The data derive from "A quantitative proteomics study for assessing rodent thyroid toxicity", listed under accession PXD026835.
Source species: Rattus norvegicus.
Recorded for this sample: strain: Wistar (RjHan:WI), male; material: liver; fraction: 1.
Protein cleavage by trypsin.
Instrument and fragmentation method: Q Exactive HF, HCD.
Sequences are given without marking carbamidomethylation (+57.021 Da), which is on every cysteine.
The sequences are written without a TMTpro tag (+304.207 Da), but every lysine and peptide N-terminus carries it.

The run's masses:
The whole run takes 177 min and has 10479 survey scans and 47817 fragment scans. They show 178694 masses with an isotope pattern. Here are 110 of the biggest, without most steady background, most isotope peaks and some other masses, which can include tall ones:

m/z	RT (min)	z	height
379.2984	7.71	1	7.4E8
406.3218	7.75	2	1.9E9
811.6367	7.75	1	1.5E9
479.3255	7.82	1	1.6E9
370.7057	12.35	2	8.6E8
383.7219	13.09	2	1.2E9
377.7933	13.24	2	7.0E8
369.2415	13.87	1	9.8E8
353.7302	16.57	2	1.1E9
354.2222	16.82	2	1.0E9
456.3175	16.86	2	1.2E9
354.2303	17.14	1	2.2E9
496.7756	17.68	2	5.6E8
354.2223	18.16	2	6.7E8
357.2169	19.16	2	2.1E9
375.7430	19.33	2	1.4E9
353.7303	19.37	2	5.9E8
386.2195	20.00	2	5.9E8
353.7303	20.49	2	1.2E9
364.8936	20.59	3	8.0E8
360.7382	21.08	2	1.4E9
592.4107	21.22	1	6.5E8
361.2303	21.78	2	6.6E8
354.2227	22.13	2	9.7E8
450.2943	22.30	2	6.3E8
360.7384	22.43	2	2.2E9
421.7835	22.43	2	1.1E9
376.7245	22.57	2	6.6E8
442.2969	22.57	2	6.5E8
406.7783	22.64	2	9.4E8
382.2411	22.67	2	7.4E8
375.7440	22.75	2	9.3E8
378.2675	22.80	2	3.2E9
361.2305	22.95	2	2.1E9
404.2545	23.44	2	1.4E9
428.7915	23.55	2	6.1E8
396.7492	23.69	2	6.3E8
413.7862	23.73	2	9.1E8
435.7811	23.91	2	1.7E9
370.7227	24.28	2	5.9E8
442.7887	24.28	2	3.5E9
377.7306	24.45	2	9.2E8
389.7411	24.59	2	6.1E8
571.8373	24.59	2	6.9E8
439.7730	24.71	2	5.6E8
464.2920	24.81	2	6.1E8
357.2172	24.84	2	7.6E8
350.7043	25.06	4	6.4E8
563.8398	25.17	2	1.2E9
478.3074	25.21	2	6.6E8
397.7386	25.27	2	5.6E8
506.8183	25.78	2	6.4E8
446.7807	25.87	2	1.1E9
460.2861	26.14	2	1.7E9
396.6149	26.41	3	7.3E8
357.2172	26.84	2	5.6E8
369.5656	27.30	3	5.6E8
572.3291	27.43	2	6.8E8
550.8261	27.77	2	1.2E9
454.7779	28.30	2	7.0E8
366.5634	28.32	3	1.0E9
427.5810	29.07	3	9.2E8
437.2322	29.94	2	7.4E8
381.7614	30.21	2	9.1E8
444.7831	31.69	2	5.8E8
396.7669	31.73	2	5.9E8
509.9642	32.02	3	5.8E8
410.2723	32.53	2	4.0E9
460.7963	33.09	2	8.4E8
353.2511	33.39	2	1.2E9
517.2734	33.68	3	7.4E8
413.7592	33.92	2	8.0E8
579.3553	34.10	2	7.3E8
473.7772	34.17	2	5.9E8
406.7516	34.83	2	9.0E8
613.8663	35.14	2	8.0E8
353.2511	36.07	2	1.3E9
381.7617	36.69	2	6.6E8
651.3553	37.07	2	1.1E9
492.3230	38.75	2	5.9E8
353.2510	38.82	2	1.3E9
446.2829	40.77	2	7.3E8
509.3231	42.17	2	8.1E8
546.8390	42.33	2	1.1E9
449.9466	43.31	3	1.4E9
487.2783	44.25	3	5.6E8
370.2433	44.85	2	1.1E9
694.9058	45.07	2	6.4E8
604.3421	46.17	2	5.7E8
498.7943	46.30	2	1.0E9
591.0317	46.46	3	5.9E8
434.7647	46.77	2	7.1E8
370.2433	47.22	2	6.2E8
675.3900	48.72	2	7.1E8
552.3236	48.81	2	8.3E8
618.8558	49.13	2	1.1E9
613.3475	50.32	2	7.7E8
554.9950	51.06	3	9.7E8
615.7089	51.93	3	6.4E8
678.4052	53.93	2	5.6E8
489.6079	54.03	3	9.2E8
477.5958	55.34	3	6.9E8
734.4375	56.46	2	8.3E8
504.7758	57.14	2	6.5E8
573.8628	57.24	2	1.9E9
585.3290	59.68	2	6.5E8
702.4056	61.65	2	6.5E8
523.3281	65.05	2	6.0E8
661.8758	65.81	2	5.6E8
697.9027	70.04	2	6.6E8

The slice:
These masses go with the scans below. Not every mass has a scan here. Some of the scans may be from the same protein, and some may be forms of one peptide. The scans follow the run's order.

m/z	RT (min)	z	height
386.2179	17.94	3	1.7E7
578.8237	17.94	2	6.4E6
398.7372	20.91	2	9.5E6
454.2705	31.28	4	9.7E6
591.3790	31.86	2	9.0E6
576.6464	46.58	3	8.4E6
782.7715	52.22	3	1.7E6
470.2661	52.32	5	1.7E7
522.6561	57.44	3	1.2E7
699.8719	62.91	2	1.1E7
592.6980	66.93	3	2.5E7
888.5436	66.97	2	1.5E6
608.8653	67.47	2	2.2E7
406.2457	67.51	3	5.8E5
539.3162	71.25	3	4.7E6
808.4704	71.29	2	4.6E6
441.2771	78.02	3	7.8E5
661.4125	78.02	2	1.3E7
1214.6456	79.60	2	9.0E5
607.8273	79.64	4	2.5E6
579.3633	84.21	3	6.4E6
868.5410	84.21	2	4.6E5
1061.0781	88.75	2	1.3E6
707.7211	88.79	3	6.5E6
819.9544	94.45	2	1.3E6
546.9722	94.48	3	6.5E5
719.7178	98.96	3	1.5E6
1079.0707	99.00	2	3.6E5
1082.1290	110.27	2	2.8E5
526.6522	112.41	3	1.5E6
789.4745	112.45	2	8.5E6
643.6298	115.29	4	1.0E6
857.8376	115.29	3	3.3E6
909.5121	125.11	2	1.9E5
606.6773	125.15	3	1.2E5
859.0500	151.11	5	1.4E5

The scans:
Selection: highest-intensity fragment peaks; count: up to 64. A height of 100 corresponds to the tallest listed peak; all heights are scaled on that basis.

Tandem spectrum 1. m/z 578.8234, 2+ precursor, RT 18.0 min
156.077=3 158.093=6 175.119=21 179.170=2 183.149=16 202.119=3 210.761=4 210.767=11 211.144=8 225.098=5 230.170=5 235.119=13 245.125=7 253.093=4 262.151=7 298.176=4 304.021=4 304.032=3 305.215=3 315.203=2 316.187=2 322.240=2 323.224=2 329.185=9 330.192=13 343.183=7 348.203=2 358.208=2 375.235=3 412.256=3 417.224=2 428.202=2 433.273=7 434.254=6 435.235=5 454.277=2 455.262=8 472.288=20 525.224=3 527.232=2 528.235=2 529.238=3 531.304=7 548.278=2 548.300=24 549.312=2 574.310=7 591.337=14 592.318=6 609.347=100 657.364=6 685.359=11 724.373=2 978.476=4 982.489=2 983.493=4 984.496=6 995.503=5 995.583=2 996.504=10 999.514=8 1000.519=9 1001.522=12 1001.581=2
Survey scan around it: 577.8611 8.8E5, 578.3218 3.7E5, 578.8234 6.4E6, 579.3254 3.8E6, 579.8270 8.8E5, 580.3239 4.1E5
Matched peaks: y1 (175.119), y2 (262.151), y3 (375.235), y4 (472.288), y5 (609.347), y6 (724.373), b1 (433.273), b2 (548.300), b3 (685.359), y1-NH3 (158.093), y2-NH3 (245.125), y3-NH3 (358.208), y4-H2O (454.277), y4-NH3 (455.262), y5-H2O (591.337), y5-NH3 (592.318), a3 (657.364), int(PI-CO) (183.149), int(PI) (211.144), int(DH-CO) (225.098), int(HP) (235.119), int(DH) (253.093), int(PIS) (298.176), int(HPI) (348.203), int(HPIS) (435.235), tag ion (305.215)
Possible sequences:
* QDHPISR 0.99
Protein: 2-oxoisovalerate dehydrogenase subunit alpha, mitochondrial (Bckdha, P11960)

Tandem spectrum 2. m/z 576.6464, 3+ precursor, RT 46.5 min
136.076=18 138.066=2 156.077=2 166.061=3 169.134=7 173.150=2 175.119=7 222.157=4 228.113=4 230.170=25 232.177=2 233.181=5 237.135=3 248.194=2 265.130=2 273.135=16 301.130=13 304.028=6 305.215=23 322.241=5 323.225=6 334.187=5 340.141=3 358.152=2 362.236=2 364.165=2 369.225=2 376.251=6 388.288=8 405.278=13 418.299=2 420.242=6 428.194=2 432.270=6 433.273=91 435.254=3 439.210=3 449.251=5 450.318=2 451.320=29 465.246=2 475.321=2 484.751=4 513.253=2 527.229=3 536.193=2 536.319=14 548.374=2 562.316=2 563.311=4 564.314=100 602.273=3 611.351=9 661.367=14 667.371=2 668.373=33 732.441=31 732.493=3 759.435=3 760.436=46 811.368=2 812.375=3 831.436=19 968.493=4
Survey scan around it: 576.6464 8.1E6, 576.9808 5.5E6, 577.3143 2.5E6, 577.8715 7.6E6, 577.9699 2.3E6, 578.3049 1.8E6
Matched peaks: y1 (451.320), y2 (611.351), y3 (668.373), y4 (831.436), y5 (968.493), y5²⁺ (484.751), b1 (433.273), b2 (564.314), b3 (661.367), b4 (760.436), b5²⁺ (449.251), a1 (405.278), a2 (536.319), a4 (732.441), int(VH) (237.135), int(HY-CO) (273.135), int(HY) (301.130), int(PVH) (334.187), int(HYG) (358.152), immonium Y (136.076), tag ion (305.215)
Possible sequences:
* QMPVHYGCK 0.99
Protein: 2-oxoisovalerate dehydrogenase subunit alpha, mitochondrial (Bckdha, P11960)

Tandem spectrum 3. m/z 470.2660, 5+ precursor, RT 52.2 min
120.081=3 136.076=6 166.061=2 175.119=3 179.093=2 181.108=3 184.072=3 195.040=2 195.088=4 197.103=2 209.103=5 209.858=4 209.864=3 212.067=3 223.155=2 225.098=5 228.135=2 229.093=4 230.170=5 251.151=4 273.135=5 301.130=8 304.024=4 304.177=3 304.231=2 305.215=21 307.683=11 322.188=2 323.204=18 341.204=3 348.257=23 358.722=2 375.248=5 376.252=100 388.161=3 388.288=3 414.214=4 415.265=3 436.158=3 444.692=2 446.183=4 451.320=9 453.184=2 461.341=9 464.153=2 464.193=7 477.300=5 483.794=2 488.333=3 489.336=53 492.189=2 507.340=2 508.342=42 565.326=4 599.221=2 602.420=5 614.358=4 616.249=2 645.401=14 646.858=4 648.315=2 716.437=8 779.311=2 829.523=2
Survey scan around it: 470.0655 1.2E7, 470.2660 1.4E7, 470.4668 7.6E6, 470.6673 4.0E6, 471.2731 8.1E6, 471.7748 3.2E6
Matched peaks: y1 (451.320), y2 (508.342), y3 (645.401), y3²⁺ (323.204), y4 (716.437), y4²⁺ (358.722), y5 (829.523), y5²⁺ (415.265), y6²⁺ (483.794), y7²⁺ (565.326), y8²⁺ (646.858), b1 (376.252), b2 (489.336), b3 (602.420), a1 (348.257), a2 (461.341), int(AH-CO) (181.108), int(HG) (195.088), int(SH-CO) (197.103), int(AH) (209.103), int(HL-CO) (223.155), int(SH) (225.098), int(LN) (228.135), int(NN) (229.093), int(HL) (251.151), int(HY-CO) (273.135), int(HY) (301.130), int(HLA) (322.188), int(SHY) (388.161), int(YHL) (414.214), int(NNSH) (453.184), int(HYY) (464.193), immonium Y (136.076), tag ion (305.215)
Possible sequences:
* ALLNNSHYYHLAHGK via the M+1 peak 0.99
Protein: Dihydrolipoyl dehydrogenase, mitochondrial (Dld, Q6P6R2)

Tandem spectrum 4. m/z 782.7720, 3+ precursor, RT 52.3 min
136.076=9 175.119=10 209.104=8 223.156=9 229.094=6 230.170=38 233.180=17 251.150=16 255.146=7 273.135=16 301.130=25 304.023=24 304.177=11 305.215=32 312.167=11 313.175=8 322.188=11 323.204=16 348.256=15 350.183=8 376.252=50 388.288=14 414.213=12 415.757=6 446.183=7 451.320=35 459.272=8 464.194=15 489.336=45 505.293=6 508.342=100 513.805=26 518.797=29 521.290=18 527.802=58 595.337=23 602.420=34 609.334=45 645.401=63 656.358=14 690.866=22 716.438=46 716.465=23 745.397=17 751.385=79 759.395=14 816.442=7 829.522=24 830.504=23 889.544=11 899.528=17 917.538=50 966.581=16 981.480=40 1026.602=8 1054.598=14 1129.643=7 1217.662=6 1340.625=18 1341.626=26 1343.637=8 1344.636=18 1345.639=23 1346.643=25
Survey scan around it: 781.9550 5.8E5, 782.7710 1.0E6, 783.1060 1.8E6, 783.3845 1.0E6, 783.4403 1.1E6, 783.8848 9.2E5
Matched peaks: y1 (451.320), y2 (508.342), y3 (645.401), y3²⁺ (323.204), y4 (716.438), y5 (829.522), y6 (966.581), y7 (1129.643), b1 (376.252), b2 (489.336), b3 (602.420), b4 (716.465), b5 (830.504), b6 (917.538), b7 (1054.598), b7²⁺ (527.802), b8 (1217.662), b8²⁺ (609.334), b9²⁺ (690.866), b10²⁺ (759.395), b6-H2O (899.528), b7-H2O²⁺ (518.797), a1 (348.256), a6 (889.544), a7 (1026.602), int(AH) (209.104), int(HL-CO) (223.156), int(NN) (229.094), int(HL) (251.150), int(HY-CO) (273.135), int(HY) (301.130), int(HLA) (322.188), int(YHL) (414.213), int(HYY) (464.194), immonium Y (136.076), tag ion (305.215)
Possible sequences:
* ALLNNSHYYHLAHGK 0.99
Protein: Dihydrolipoyl dehydrogenase, mitochondrial (Dld, Q6P6R2)

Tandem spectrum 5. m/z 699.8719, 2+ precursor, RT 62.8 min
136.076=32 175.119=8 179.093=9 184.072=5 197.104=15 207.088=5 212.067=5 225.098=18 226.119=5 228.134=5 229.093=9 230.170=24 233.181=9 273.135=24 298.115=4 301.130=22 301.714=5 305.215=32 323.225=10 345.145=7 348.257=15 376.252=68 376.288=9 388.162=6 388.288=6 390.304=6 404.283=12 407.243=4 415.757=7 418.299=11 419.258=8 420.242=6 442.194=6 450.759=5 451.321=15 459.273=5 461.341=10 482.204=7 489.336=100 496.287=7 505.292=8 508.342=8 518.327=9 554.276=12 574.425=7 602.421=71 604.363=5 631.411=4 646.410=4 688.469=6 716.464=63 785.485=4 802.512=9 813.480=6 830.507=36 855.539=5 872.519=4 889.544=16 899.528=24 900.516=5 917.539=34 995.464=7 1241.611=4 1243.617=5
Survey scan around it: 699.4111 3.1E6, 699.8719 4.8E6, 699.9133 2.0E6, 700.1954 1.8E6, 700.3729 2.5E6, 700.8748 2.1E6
Compared with scan 4, this peptide measures about 947.56 Da lighter. Recurring here: that scan's b1, b2, b3, b4, b5 and b6.
Matched peaks: y2 (345.145), y3 (482.204), b1 (376.252), b2 (489.336), b3 (602.421), b4 (716.464), b5 (830.507), b6 (917.539), b5-NH3 (813.480), b6-H2O (899.528), b6-NH3 (900.516), a1 (348.257), a2 (461.341), a3 (574.425), a4 (688.469), a5 (802.512), a6 (889.544), int(SH-CO) (197.104), int(SH-H2O) (207.088), int(SH) (225.098), int(LN) (228.134), int(NN) (229.093), int(HY-CO) (273.135), int(HY) (301.130), int(SHY) (388.162), immonium Y (136.076), tag ion (305.215)
Possible sequences:
* ALLNNSHYY 0.99
Protein: Dihydrolipoyl dehydrogenase, mitochondrial (Dld, Q6P6R2)

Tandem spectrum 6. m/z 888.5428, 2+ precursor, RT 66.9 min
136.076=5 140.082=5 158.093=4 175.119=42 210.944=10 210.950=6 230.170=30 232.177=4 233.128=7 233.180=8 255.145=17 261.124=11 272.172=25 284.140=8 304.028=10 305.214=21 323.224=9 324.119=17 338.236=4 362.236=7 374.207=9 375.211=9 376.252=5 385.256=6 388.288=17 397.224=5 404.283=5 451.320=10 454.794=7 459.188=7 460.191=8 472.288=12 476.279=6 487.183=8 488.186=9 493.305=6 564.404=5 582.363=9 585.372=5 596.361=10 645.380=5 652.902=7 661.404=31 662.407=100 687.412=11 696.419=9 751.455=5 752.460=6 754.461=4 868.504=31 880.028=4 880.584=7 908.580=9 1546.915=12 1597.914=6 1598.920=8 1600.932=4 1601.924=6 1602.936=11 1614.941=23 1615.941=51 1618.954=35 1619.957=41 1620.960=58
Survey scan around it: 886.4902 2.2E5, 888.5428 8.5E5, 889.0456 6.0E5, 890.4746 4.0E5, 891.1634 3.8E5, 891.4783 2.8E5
Matched peaks: y1 (175.119), y2 (272.172), y3 (385.256), y4 (472.288), y5 (585.372), y7 (868.504), b1 (362.236), b2 (476.279), b3 (908.580), b5²⁺ (596.361), b6²⁺ (652.902), b7²⁺ (696.419), y1-NH3 (158.093), y2-NH3 (255.145), b7-H2O²⁺ (687.412), a3 (880.584), p-NH3²⁺ (880.028), int(PWI) (397.224), tag ion (305.214)
Possible sequences:
* GNKPWISLPR 0.99
Protein: Small ribosomal subunit protein eS4 (Rps4x, P62703)

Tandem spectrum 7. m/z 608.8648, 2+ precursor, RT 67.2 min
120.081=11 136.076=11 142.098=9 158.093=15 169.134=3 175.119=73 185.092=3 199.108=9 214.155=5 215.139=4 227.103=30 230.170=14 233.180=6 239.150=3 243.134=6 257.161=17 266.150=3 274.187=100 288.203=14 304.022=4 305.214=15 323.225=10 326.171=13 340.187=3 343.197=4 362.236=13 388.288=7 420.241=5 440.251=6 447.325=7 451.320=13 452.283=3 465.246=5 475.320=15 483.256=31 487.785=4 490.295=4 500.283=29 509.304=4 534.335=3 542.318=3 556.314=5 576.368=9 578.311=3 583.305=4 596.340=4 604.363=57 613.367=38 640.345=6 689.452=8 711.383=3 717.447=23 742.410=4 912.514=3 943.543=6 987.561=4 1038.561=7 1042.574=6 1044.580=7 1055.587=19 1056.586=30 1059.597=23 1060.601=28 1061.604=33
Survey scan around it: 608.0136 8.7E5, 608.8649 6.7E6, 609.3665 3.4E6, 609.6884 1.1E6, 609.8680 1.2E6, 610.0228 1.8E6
Matched peaks: y1 (175.119), y2 (274.187), y4 (500.283), y5 (613.367), y6 (742.410), b1 (362.236), b2 (475.320), b3 (604.363), b4 (717.447), b6 (943.543), y1-NH3 (158.093), y2-NH3 (257.161), y4-NH3 (483.256), y5-NH3 (596.340), a2 (447.325), a3 (576.368), a4 (689.452), int(PE-CO) (199.108), int(IE-CO) (215.139), int(PE) (227.103), int(IE) (243.134), int(PEV) (326.171), int(EIP) (340.187), tag ion (305.214)
Possible sequences:
* GIEIPEVR 0.99
Protein: Dihydrolipoyl dehydrogenase, mitochondrial (Dld, Q6P6R2)

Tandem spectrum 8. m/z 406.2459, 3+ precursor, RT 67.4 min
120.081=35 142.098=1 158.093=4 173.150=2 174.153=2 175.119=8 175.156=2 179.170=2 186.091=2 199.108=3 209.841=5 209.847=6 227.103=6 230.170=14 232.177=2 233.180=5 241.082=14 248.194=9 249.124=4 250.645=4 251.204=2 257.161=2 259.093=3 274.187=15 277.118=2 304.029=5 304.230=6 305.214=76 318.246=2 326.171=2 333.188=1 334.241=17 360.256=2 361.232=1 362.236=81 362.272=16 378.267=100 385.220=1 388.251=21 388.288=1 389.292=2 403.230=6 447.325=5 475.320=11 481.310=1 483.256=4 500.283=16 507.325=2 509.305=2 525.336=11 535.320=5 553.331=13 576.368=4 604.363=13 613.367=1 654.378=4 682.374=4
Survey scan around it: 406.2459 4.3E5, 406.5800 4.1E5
The same neutral mass as scan 7, at another charge and at about the same time. Recurring here: that scan's b1, b2, b3, y1, y2, y4 and y5.
Matched peaks: y1 (175.119), y2 (274.187), y3 (403.230), y4 (500.283), y4²⁺ (250.645), y5 (613.367), b1 (362.236), b2 (475.320), b3 (604.363), y1-NH3 (158.093), y2-NH3 (257.161), y3-H2O (385.220), y4-NH3 (483.256), a1 (334.241), a2 (447.325), a3 (576.368), int(PEV) (326.171), tag ion (305.214)
Possible sequences:
* GIEIPEVR 0.99
Protein: Dihydrolipoyl dehydrogenase, mitochondrial (Dld, Q6P6R2)

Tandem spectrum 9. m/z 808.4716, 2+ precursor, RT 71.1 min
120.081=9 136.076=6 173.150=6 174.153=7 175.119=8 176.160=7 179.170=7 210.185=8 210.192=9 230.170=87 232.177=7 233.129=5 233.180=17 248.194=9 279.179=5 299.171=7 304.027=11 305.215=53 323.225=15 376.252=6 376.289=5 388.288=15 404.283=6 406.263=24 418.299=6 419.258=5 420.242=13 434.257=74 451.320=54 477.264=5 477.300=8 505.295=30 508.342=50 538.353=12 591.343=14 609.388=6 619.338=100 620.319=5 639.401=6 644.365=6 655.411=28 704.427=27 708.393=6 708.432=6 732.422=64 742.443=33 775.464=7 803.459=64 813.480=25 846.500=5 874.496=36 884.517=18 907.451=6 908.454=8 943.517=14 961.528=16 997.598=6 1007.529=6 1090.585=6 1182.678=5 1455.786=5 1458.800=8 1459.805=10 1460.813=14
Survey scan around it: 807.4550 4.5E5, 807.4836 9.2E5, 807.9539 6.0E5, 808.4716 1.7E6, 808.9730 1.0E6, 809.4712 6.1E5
Matched peaks: y1 (451.320), y2 (508.342), y3 (655.411), y4 (742.443), y5 (813.480), y6 (884.517), y7 (997.598), y9 (1182.678), b1 (434.257), b2 (505.295), b3 (619.338), b4 (732.422), b5 (803.459), b6 (874.496), b7 (961.528), b7-H2O (943.517), b8-H2O (1090.585), a1 (406.263), a2 (477.300), a3 (591.343), a4 (704.427), a5 (775.464), a6 (846.500), int(ANL) (299.171), immonium F (120.081), tag ion (305.215)
Possible sequences:
* EANLAASFGK 0.99
Protein: Dihydrolipoyl dehydrogenase, mitochondrial (Dld, Q6P6R2)

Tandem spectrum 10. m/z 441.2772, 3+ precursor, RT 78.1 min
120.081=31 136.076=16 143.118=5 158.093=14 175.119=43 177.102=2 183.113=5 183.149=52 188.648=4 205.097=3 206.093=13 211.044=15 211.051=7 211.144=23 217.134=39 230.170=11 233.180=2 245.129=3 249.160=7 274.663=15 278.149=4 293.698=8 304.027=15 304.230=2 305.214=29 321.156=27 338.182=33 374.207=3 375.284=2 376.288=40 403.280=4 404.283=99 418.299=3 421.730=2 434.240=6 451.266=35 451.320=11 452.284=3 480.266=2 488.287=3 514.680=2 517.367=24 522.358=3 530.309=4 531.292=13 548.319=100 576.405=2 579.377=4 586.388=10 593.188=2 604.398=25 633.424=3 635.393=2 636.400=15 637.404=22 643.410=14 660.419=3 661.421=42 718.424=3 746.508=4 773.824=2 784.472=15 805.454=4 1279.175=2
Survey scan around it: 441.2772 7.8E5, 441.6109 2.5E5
Matched peaks: y1 (175.119), y2 (338.182), y3 (451.266), y4 (548.319), y4²⁺ (274.663), y6 (718.424), y7 (805.454), b1 (404.283), b2 (517.367), b3 (604.398), b4 (661.421), y1-NH3 (158.093), y2-NH3 (321.156), y3-NH3 (434.240), y4-H2O (530.309), y4-NH3 (531.292), b3-H2O (586.388), b4-H2O (643.410), a1 (376.288), a3 (576.405), a4 (633.424), int(IP-CO) (183.149), int(IP) (211.144), int(PIY) (374.207), immonium Y (136.076), tag ion (305.214)
Possible sequences:
* VISGIPIYR 0.99
Protein: 2-oxoisovalerate dehydrogenase subunit alpha, mitochondrial (Bckdha, P11960)

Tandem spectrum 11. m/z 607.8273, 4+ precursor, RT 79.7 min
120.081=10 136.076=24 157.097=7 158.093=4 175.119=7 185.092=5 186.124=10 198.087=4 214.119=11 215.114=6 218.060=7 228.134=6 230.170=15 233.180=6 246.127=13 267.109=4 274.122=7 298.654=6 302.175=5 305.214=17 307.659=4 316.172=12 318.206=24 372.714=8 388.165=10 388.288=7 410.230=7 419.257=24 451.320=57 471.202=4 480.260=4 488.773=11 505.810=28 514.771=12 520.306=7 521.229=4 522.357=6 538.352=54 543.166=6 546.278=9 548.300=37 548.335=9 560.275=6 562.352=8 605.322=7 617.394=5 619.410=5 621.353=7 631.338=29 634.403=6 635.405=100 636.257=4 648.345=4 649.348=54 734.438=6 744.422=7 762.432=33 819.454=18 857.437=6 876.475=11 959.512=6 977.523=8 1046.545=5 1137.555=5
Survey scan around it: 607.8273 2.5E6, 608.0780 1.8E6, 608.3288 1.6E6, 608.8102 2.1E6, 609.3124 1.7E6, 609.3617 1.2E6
Matched peaks: y1 (451.320), y2 (538.352), y3 (635.405), y3²⁺ (318.206), b1 (419.257), b2 (548.300), b3 (649.348), b4 (762.432), b5 (819.454), b6 (876.475), b7 (977.523), b8 (1137.555), y3-H2O (617.394), b3-H2O (631.338), b4-H2O (744.422), b7-H2O (959.512), a2 (520.306), a3 (621.353), a4 (734.438), int(VG) (157.097), int(PS) (185.092), int(NV-CO) (186.124), int(NV) (214.119), int(GC) (218.060), int(LN) (228.134), int(CL-CO) (246.127), int(CL) (274.122), int(CLN) (388.165), tag ion (305.214)
Possible sequences:
* NETLGGTCLNVGCIPSK 0.99
Protein: Dihydrolipoyl dehydrogenase, mitochondrial (Dld, Q6P6R2)

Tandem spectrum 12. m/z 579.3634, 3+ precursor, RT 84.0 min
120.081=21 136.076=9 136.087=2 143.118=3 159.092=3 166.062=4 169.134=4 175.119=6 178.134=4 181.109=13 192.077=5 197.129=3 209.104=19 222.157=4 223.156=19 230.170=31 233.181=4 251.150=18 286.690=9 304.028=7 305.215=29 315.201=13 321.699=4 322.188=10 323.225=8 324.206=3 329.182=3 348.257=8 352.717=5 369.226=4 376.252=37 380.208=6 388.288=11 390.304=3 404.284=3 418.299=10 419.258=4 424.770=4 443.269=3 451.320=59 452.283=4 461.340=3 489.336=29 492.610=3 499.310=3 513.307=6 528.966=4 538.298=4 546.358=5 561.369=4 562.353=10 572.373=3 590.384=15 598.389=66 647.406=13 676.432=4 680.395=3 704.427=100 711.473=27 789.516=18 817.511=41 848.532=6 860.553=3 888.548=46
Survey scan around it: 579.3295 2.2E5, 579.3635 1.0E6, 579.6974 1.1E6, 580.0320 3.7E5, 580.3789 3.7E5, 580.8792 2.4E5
Matched peaks: y1 (451.320), y2 (598.389), y3 (711.473), y4 (848.532), y4²⁺ (424.770), b1 (376.252), b2 (489.336), b3 (590.384), b4 (647.406), b5 (704.427), b6 (817.511), b7 (888.548), b8²⁺ (513.307), b3-H2O (572.373), a1 (348.257), a2 (461.340), a5 (676.432), a6 (789.516), a7 (860.553), int(AH-CO) (181.109), int(AH) (209.104), int(HL-CO) (223.156), int(HL) (251.150), int(IAH) (322.188), int(LTGG) (329.182), immonium F (120.081), tag ion (305.215)
Possible sequences:
* ALTGGIAHLFK 0.99
Protein: Dihydrolipoyl dehydrogenase, mitochondrial (Dld, Q6P6R2)

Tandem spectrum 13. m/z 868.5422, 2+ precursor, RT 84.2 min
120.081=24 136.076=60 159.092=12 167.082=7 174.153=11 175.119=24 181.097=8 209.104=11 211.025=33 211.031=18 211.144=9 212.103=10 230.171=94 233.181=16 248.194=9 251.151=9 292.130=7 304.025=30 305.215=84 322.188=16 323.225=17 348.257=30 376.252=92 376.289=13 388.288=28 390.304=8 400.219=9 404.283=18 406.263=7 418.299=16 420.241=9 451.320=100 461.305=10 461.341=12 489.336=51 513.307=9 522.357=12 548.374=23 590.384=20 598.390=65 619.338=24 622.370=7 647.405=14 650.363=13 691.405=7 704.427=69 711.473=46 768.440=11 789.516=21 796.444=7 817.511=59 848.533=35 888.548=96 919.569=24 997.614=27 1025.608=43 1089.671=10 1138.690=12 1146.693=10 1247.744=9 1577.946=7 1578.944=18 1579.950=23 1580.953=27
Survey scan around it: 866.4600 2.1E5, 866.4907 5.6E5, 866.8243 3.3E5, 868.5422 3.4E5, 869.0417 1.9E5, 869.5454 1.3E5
The same neutral mass as scan 12, at another charge and at about the same time. Recurring here: scan 12's b5, b6, b7, b8²⁺, y1, y2, y3 and y4.
Matched peaks: y1 (451.320), y2 (598.390), y3 (711.473), y4 (848.533), y5 (919.569), y7 (1089.671), y8 (1146.693), y9 (1247.744), b1 (376.252), b2 (489.336), b3 (590.384), b4 (647.405), b5 (704.427), b6 (817.511), b7 (888.548), b8 (1025.608), b8²⁺ (513.307), b9 (1138.690), a1 (348.257), a2 (461.341), a6 (789.516), a8 (997.614), int(AH) (209.104), int(HL) (251.151), int(IAH) (322.188), immonium F (120.081), tag ion (305.215)
Possible sequences:
* ALTGGIAHLFK 0.99
Protein: Dihydrolipoyl dehydrogenase, mitochondrial (Dld, Q6P6R2)

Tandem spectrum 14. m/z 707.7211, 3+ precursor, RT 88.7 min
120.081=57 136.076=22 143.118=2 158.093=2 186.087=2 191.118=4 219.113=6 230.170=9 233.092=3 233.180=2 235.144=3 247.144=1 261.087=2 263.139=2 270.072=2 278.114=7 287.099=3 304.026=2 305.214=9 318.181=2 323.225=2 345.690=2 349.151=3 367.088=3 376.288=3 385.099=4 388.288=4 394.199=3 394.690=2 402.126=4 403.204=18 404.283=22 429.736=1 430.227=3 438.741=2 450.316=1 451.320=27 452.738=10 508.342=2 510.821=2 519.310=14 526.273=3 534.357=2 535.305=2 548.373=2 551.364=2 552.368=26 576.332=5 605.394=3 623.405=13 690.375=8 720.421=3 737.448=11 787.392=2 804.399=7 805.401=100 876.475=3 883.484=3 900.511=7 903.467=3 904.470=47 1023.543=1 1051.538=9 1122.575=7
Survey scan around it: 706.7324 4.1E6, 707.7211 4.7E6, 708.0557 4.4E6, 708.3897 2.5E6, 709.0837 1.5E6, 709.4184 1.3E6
Matched peaks: y1 (451.320), y2 (552.368), y3 (623.405), y4 (737.448), y5 (900.511), b1 (404.283), b2 (519.310), b3 (576.332), b4 (690.375), b5 (805.401), b6 (904.470), b7 (1051.538), b8 (1122.575), y2-H2O (534.357), y3-H2O (605.394), y4-NH3 (720.421), y5-NH3 (883.484), b5-H2O (787.392), a1 (376.288), a6 (876.475), a7 (1023.543), int(NA-CO) (158.093), int(NA) (186.087), int(FA-CO) (191.118), int(FA) (219.113), int(VY-CO) (235.144), int(VF) (247.144), int(VY) (263.139), int(YN) (278.114), int(DGN) (287.099), int(VFA) (318.181), int(YNA) (349.151), int(DGND) (402.126), immonium F (120.081), immonium Y (136.076), tag ion (305.214)
Possible sequences:
* VDGNDVFAVYNATK 0.99
Protein: 2-oxoisovalerate dehydrogenase subunit alpha, mitochondrial (Bckdha, P11960)

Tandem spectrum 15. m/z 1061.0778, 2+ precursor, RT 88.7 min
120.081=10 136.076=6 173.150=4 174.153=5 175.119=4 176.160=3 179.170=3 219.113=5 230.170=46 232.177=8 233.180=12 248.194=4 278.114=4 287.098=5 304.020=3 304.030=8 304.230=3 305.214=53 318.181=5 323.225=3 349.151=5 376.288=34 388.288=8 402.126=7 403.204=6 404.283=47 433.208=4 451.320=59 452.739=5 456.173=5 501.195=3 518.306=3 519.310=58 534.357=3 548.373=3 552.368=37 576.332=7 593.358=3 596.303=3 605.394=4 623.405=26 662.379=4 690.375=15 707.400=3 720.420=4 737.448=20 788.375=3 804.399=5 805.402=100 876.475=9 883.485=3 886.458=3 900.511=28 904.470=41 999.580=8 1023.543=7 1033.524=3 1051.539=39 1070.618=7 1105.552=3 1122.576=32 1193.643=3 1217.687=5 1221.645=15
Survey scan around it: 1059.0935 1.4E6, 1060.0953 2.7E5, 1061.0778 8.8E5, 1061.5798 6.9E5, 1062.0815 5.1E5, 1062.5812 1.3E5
The same neutral mass as scan 14, in a different charge state and at about the same time. Shared peaks include that scan's b6, b7, b8, y1, y2, y3, y4 and y5.
Matched peaks: y1 (451.320), y2 (552.368), y3 (623.405), y4 (737.448), y5 (900.511), y6 (999.580), y7 (1070.618), y8 (1217.687), b1 (404.283), b2 (519.310), b3 (576.332), b4 (690.375), b5 (805.402), b6 (904.470), b7 (1051.539), b8 (1122.576), b9 (1221.645), y2-H2O (534.357), y3-H2O (605.394), y4-NH3 (720.420), y5-NH3 (883.485), b5-NH3 (788.375), b6-H2O (886.458), b7-H2O (1033.524), b8-NH3 (1105.552), a1 (376.288), a4 (662.379), a6 (876.475), a7 (1023.543), a9 (1193.643), int(FA) (219.113), int(YN) (278.114), int(DGN) (287.098), int(VFA) (318.181), int(YNA) (349.151), int(DGND) (402.126), int(DVFA) (433.208), immonium F (120.081), immonium Y (136.076), tag ion (305.214)
Possible sequences:
* VDGNDVFAVYNATK 0.99
Protein: 2-oxoisovalerate dehydrogenase subunit alpha, mitochondrial (Bckdha, P11960)

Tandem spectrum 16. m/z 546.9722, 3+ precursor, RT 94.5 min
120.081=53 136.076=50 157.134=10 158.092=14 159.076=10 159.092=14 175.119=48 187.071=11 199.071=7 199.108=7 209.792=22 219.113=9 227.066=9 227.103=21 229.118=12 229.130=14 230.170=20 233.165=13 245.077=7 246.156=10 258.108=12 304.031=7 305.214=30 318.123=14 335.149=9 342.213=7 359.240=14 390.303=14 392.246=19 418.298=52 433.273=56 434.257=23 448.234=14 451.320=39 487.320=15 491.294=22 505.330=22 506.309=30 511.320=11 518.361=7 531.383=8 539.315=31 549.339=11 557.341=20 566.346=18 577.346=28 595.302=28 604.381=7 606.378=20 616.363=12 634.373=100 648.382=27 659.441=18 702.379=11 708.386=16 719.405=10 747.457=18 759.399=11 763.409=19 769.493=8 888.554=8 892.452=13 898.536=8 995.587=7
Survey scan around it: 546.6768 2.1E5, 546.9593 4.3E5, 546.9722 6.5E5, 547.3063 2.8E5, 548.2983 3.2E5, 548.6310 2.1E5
Matched peaks: y1 (175.119), y2 (246.156), y3 (359.240), y4 (506.309), y5 (577.346), y6 (648.382), y7 (763.409), y8 (892.452), b1 (418.298), b2 (505.330), b3 (634.373), b4 (747.457), y1-NH3 (158.092), y2-NH3 (229.130), y3-NH3 (342.213), b2-H2O (487.320), b3-H2O (616.363), a1 (390.303), a3 (606.378), int(DA-CO) (159.076), int(DA) (187.071), int(AF) (219.113), int(ED-H2O) (227.066), int(ED) (245.077), int(DAA) (258.108), immonium F (120.081), tag ion (305.214)
Possible sequences:
* ISEIEDAAFLAR 0.99
Protein: Erlin-2 (Erlin2, B5DEH2)

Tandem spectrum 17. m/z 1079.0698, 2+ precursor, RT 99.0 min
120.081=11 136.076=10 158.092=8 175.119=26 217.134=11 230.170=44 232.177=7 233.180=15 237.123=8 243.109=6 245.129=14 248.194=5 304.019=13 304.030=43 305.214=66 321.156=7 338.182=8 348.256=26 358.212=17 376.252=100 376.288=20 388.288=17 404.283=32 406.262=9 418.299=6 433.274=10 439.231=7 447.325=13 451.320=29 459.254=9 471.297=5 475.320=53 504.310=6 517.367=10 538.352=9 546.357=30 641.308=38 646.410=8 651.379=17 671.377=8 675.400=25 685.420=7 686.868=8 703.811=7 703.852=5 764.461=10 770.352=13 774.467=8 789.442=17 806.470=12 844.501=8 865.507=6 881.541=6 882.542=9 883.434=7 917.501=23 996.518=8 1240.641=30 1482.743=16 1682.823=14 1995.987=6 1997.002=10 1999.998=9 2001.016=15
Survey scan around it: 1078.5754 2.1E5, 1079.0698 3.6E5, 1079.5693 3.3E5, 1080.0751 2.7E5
Matched peaks: y1 (175.119), y2 (338.182), y3 (439.231), y5 (641.308), y6 (770.352), y7 (883.434), y8 (996.518), y10 (1240.641), y12 (1482.743), y14 (1682.823), b1 (376.252), b2 (475.320), b3 (546.357), b4 (675.400), b5 (789.442), b6 (917.501), y1-NH3 (158.092), y2-NH3 (321.156), a1 (348.256), a2 (447.325), int(PF-CO) (217.134), int(NQ) (243.109), int(PF) (245.129), int(PFL) (358.212), int(PFLI) (471.297), int(PFLIEA) (671.377), immonium F (120.081), immonium Y (136.076), tag ion (305.214)
Possible sequences:
* AVAENQPFLIEAMTYR 0.99
Protein: 2-oxoisovalerate dehydrogenase subunit alpha, mitochondrial (Bckdha, P11960)
Probable second peptide in the scan: VLEQLTGQTPVFSK (2+), giving y1 (451.320), b2 (517.367), y2 (538.352), b3 (646.410), y3 (685.420), b4 (774.467), y5 (881.541)

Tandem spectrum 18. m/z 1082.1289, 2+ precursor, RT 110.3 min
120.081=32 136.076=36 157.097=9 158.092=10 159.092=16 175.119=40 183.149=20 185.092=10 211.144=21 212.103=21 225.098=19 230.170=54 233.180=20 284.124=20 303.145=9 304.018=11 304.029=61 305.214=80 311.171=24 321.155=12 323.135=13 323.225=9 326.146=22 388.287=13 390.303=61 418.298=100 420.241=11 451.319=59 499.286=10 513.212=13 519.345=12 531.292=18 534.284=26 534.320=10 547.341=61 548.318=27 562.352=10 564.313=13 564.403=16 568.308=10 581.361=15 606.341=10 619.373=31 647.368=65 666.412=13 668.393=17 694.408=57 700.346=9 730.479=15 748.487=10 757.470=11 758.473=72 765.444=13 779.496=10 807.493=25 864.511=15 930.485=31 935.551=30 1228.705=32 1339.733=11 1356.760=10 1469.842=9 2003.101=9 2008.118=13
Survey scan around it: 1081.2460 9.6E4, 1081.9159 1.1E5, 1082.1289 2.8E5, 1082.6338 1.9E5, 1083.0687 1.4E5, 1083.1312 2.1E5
Matched peaks: y1 (175.119), y4 (548.318), y11 (1228.705), y12 (1356.760), y13 (1469.842), b1 (418.298), b2 (547.341), b3 (694.408), b4 (807.493), b5 (935.551), y1-NH3 (158.092), y2-NH3 (321.155), y4-NH3 (531.292), y11-NH3²⁺ (606.341), y12-NH3 (1339.733), a1 (390.303), a2 (519.345), a3 (666.412), a4 (779.496), int(PNV) (311.171), int(PNVISG) (568.308), immonium F (120.081), immonium Y (136.076), tag ion (305.214)
Possible sequences:
* LEFIQPNVISGIPIYR 0.90
Protein: 2-oxoisovalerate dehydrogenase subunit alpha, mitochondrial (Bckdha, P11960)

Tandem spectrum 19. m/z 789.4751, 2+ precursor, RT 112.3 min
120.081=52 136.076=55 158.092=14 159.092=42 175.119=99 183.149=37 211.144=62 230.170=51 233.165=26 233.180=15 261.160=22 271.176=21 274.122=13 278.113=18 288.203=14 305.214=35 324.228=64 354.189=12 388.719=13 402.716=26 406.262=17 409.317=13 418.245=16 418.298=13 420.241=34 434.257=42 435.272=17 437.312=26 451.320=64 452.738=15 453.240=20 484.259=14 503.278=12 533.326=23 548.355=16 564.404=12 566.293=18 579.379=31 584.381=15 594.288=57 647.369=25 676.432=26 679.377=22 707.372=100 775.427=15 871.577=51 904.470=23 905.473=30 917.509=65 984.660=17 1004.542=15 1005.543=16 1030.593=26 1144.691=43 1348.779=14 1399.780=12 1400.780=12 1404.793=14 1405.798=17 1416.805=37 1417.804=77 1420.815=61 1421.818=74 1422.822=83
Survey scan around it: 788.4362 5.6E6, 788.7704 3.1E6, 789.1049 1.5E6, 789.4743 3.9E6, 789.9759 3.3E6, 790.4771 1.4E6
Matched peaks: y1 (175.119), y2 (288.203), y3 (435.272), y4 (548.355), y7 (871.577), y8 (984.660), y9 (1144.691), b1 (434.257), b2 (594.288), b3 (707.372), b5 (917.509), b6 (1030.593), y1-NH3 (158.092), y2-NH3 (271.176), y3-NH3 (418.245), a1 (406.262), a2 (566.293), a3 (679.377), int(LPL) (324.228), int(LPLI) (437.312), int(CLPL) (484.259), int(PLIIF) (584.381), immonium F (120.081), tag ion (305.214)
Possible sequences:
* ECLPLIIFLR 0.99
Protein: Small ribosomal subunit protein eS4 (Rps4x, P62703)

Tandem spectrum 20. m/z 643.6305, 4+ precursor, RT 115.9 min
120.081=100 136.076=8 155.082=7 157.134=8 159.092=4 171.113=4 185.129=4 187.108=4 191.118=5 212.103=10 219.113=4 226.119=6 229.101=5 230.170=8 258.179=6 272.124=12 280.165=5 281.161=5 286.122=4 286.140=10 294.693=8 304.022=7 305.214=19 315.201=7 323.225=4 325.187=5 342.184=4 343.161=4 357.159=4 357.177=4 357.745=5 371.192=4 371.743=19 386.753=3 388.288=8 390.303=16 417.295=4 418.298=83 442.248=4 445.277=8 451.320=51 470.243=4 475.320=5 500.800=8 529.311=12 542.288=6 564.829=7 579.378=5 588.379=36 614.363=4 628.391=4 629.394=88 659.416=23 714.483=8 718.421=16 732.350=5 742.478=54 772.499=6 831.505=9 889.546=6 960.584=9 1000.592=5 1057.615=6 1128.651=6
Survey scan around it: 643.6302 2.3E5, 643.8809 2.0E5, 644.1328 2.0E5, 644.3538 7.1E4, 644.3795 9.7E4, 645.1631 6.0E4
Matched peaks: y1 (451.320), y2 (588.379), y2²⁺ (294.693), y3 (659.416), y4 (772.499), y4²⁺ (386.753), y6 (1000.592), y6²⁺ (500.800), y7 (1057.615), y7²⁺ (529.311), y8 (1128.651), y8²⁺ (564.829), y9²⁺ (614.363), b1 (418.298), b3 (629.394), b4 (742.478), b5 (889.546), b6 (960.584), a1 (390.303), a4 (714.483), int(GP) (155.082), int(AI-CO) (157.134), int(IG) (171.113), int(AI) (185.129), int(FA-CO) (191.118), int(PN) (212.103), int(FA) (219.113), int(AGP) (226.119), int(PM) (229.101), int(GDV) (272.124), int(GPM) (286.122), int(IGD) (286.140), int(PNI) (325.187), int(PML) (342.184), int(AGPM) (357.159), int(AIGD) (357.177), int(GDVV) (371.192), immonium F (120.081), tag ion (305.214)
Possible sequences:
* IPNIFAIGDVVAGPMLAHK 0.99
Protein: Dihydrolipoyl dehydrogenase, mitochondrial (Dld, Q6P6R2)

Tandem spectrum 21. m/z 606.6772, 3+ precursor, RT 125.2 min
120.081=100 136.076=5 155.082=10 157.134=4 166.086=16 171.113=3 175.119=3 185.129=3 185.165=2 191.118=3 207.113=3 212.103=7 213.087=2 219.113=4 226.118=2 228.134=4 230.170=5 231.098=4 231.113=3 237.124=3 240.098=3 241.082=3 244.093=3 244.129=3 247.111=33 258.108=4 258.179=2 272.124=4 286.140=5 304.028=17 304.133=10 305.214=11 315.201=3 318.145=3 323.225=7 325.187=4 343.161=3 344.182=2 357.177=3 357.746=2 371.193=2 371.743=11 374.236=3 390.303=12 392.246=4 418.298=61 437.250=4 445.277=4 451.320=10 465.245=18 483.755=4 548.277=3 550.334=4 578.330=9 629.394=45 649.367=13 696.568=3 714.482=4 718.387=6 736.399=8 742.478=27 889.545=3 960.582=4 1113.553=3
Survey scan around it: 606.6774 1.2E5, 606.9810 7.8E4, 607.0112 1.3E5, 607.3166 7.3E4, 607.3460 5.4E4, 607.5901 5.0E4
Against scan 20, this peptide measures about 753.48 Da lighter. The peaks in common include scan 20's b1, b3, b4, b5 and b6. Shifted by that mass: that scan's y6 to 247.111 (y2 here), y7 to 304.133 (y3 here).
Matched peaks: y2 (247.111), y3 (304.133), b1 (418.298), b3 (629.394), b4 (742.478), b5 (889.545), b6 (960.582), a1 (390.303), a4 (714.482), int(GP) (155.082), int(AI-CO) (157.134), int(IG) (171.113), int(AI) (185.129), int(FA-CO) (191.118), int(PN) (212.103), int(FA) (219.113), int(AGP) (226.118), int(NI) (228.134), int(GDV) (272.124), int(IGD) (286.140), int(PNI) (325.187), int(AIGD) (357.177), int(GDVV) (371.193), immonium F (120.081), tag ion (305.214)
Possible sequences:
* IPNIFAIGDVVAGPM 0.99
Protein: Dihydrolipoyl dehydrogenase, mitochondrial (Dld, Q6P6R2)

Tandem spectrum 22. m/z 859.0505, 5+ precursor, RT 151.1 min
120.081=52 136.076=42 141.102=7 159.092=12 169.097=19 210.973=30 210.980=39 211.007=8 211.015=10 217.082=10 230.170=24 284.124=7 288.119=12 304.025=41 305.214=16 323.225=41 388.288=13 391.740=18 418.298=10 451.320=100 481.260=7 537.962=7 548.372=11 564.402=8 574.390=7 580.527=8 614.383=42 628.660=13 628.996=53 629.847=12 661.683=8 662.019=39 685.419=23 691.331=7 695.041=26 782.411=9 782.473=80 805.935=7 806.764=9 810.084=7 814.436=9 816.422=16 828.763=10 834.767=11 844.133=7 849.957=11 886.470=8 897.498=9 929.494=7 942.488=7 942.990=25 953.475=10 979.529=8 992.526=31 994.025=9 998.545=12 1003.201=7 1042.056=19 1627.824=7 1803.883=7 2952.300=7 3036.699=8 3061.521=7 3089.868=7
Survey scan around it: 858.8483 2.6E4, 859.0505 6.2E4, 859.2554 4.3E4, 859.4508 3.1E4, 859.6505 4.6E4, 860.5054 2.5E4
Matched peaks: -
Possible sequences: unknown

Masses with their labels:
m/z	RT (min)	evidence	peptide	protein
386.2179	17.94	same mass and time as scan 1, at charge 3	QDHPISR	Bckdha
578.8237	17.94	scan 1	QDHPISR	Bckdha
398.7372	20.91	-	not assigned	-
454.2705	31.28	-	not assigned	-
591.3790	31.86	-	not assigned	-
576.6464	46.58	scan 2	QMPVHYGCK	Bckdha
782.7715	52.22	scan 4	ALLNNSHYYHLAHGK	Dld
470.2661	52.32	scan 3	ALLNNSHYYHLAHGK via the M+1 peak	Dld
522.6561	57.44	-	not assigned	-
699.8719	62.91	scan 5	ALLNNSHYY	Dld
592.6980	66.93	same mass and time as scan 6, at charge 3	GNKPWISLPR	Rps4x
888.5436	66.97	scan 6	GNKPWISLPR	Rps4x
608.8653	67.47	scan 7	GIEIPEVR	Dld
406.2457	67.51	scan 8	GIEIPEVR	Dld
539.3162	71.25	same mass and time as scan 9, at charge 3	EANLAASFGK	Dld
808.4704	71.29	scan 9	EANLAASFGK	Dld
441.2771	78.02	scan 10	VISGIPIYR	Bckdha
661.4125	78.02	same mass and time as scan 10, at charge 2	VISGIPIYR	Bckdha
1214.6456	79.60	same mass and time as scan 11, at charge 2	NETLGGTCLNVGCIPSK	Dld
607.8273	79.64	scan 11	NETLGGTCLNVGCIPSK	Dld
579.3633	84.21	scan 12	ALTGGIAHLFK	Dld
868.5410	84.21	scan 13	ALTGGIAHLFK	Dld
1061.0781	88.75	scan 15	VDGNDVFAVYNATK	Bckdha
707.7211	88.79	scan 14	VDGNDVFAVYNATK	Bckdha
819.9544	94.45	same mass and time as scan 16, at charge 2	ISEIEDAAFLAR	Erlin2
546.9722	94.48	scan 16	ISEIEDAAFLAR	Erlin2
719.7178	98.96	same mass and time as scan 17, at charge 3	AVAENQPFLIEAMTYR	Bckdha
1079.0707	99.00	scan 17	AVAENQPFLIEAMTYR	Bckdha
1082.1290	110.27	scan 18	LEFIQPNVISGIPIYR	Bckdha
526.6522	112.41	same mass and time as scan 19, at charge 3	ECLPLIIFLR	Rps4x
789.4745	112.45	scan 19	ECLPLIIFLR	Rps4x
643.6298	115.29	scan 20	IPNIFAIGDVVAGPMLAHK	Dld
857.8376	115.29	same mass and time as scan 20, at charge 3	IPNIFAIGDVVAGPMLAHK	Dld
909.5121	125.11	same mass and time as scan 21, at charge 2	IPNIFAIGDVVAGPM	Dld
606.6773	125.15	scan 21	IPNIFAIGDVVAGPM	Dld
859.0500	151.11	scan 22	not assigned	-

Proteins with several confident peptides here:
- Scans 1, 2, 10, 14, 15, 17 and 18: 6 peptides of 2-oxoisovalerate dehydrogenase subunit alpha, mitochondrial (Bckdha, P11960). These scans cover residues 61-76, 186-194, 294-307, 313-328 and 353-359 of its 441 residues.
- Scans 3, 4, 5, 7, 8, 9, 11, 12, 13, 20 and 21: 8 peptides of Dihydrolipoyl dehydrogenase, mitochondrial (Dld, Q6P6R2). These scans cover residues 73-104, 110-117, 133-143, 347-365 and 496-505 of its 509 residues.
- Scans 6 and 19: 2 peptides of Small ribosomal subunit protein eS4 (Rps4x, P62703). These scans cover residues 40-49 and 231-240 of its 263 residues.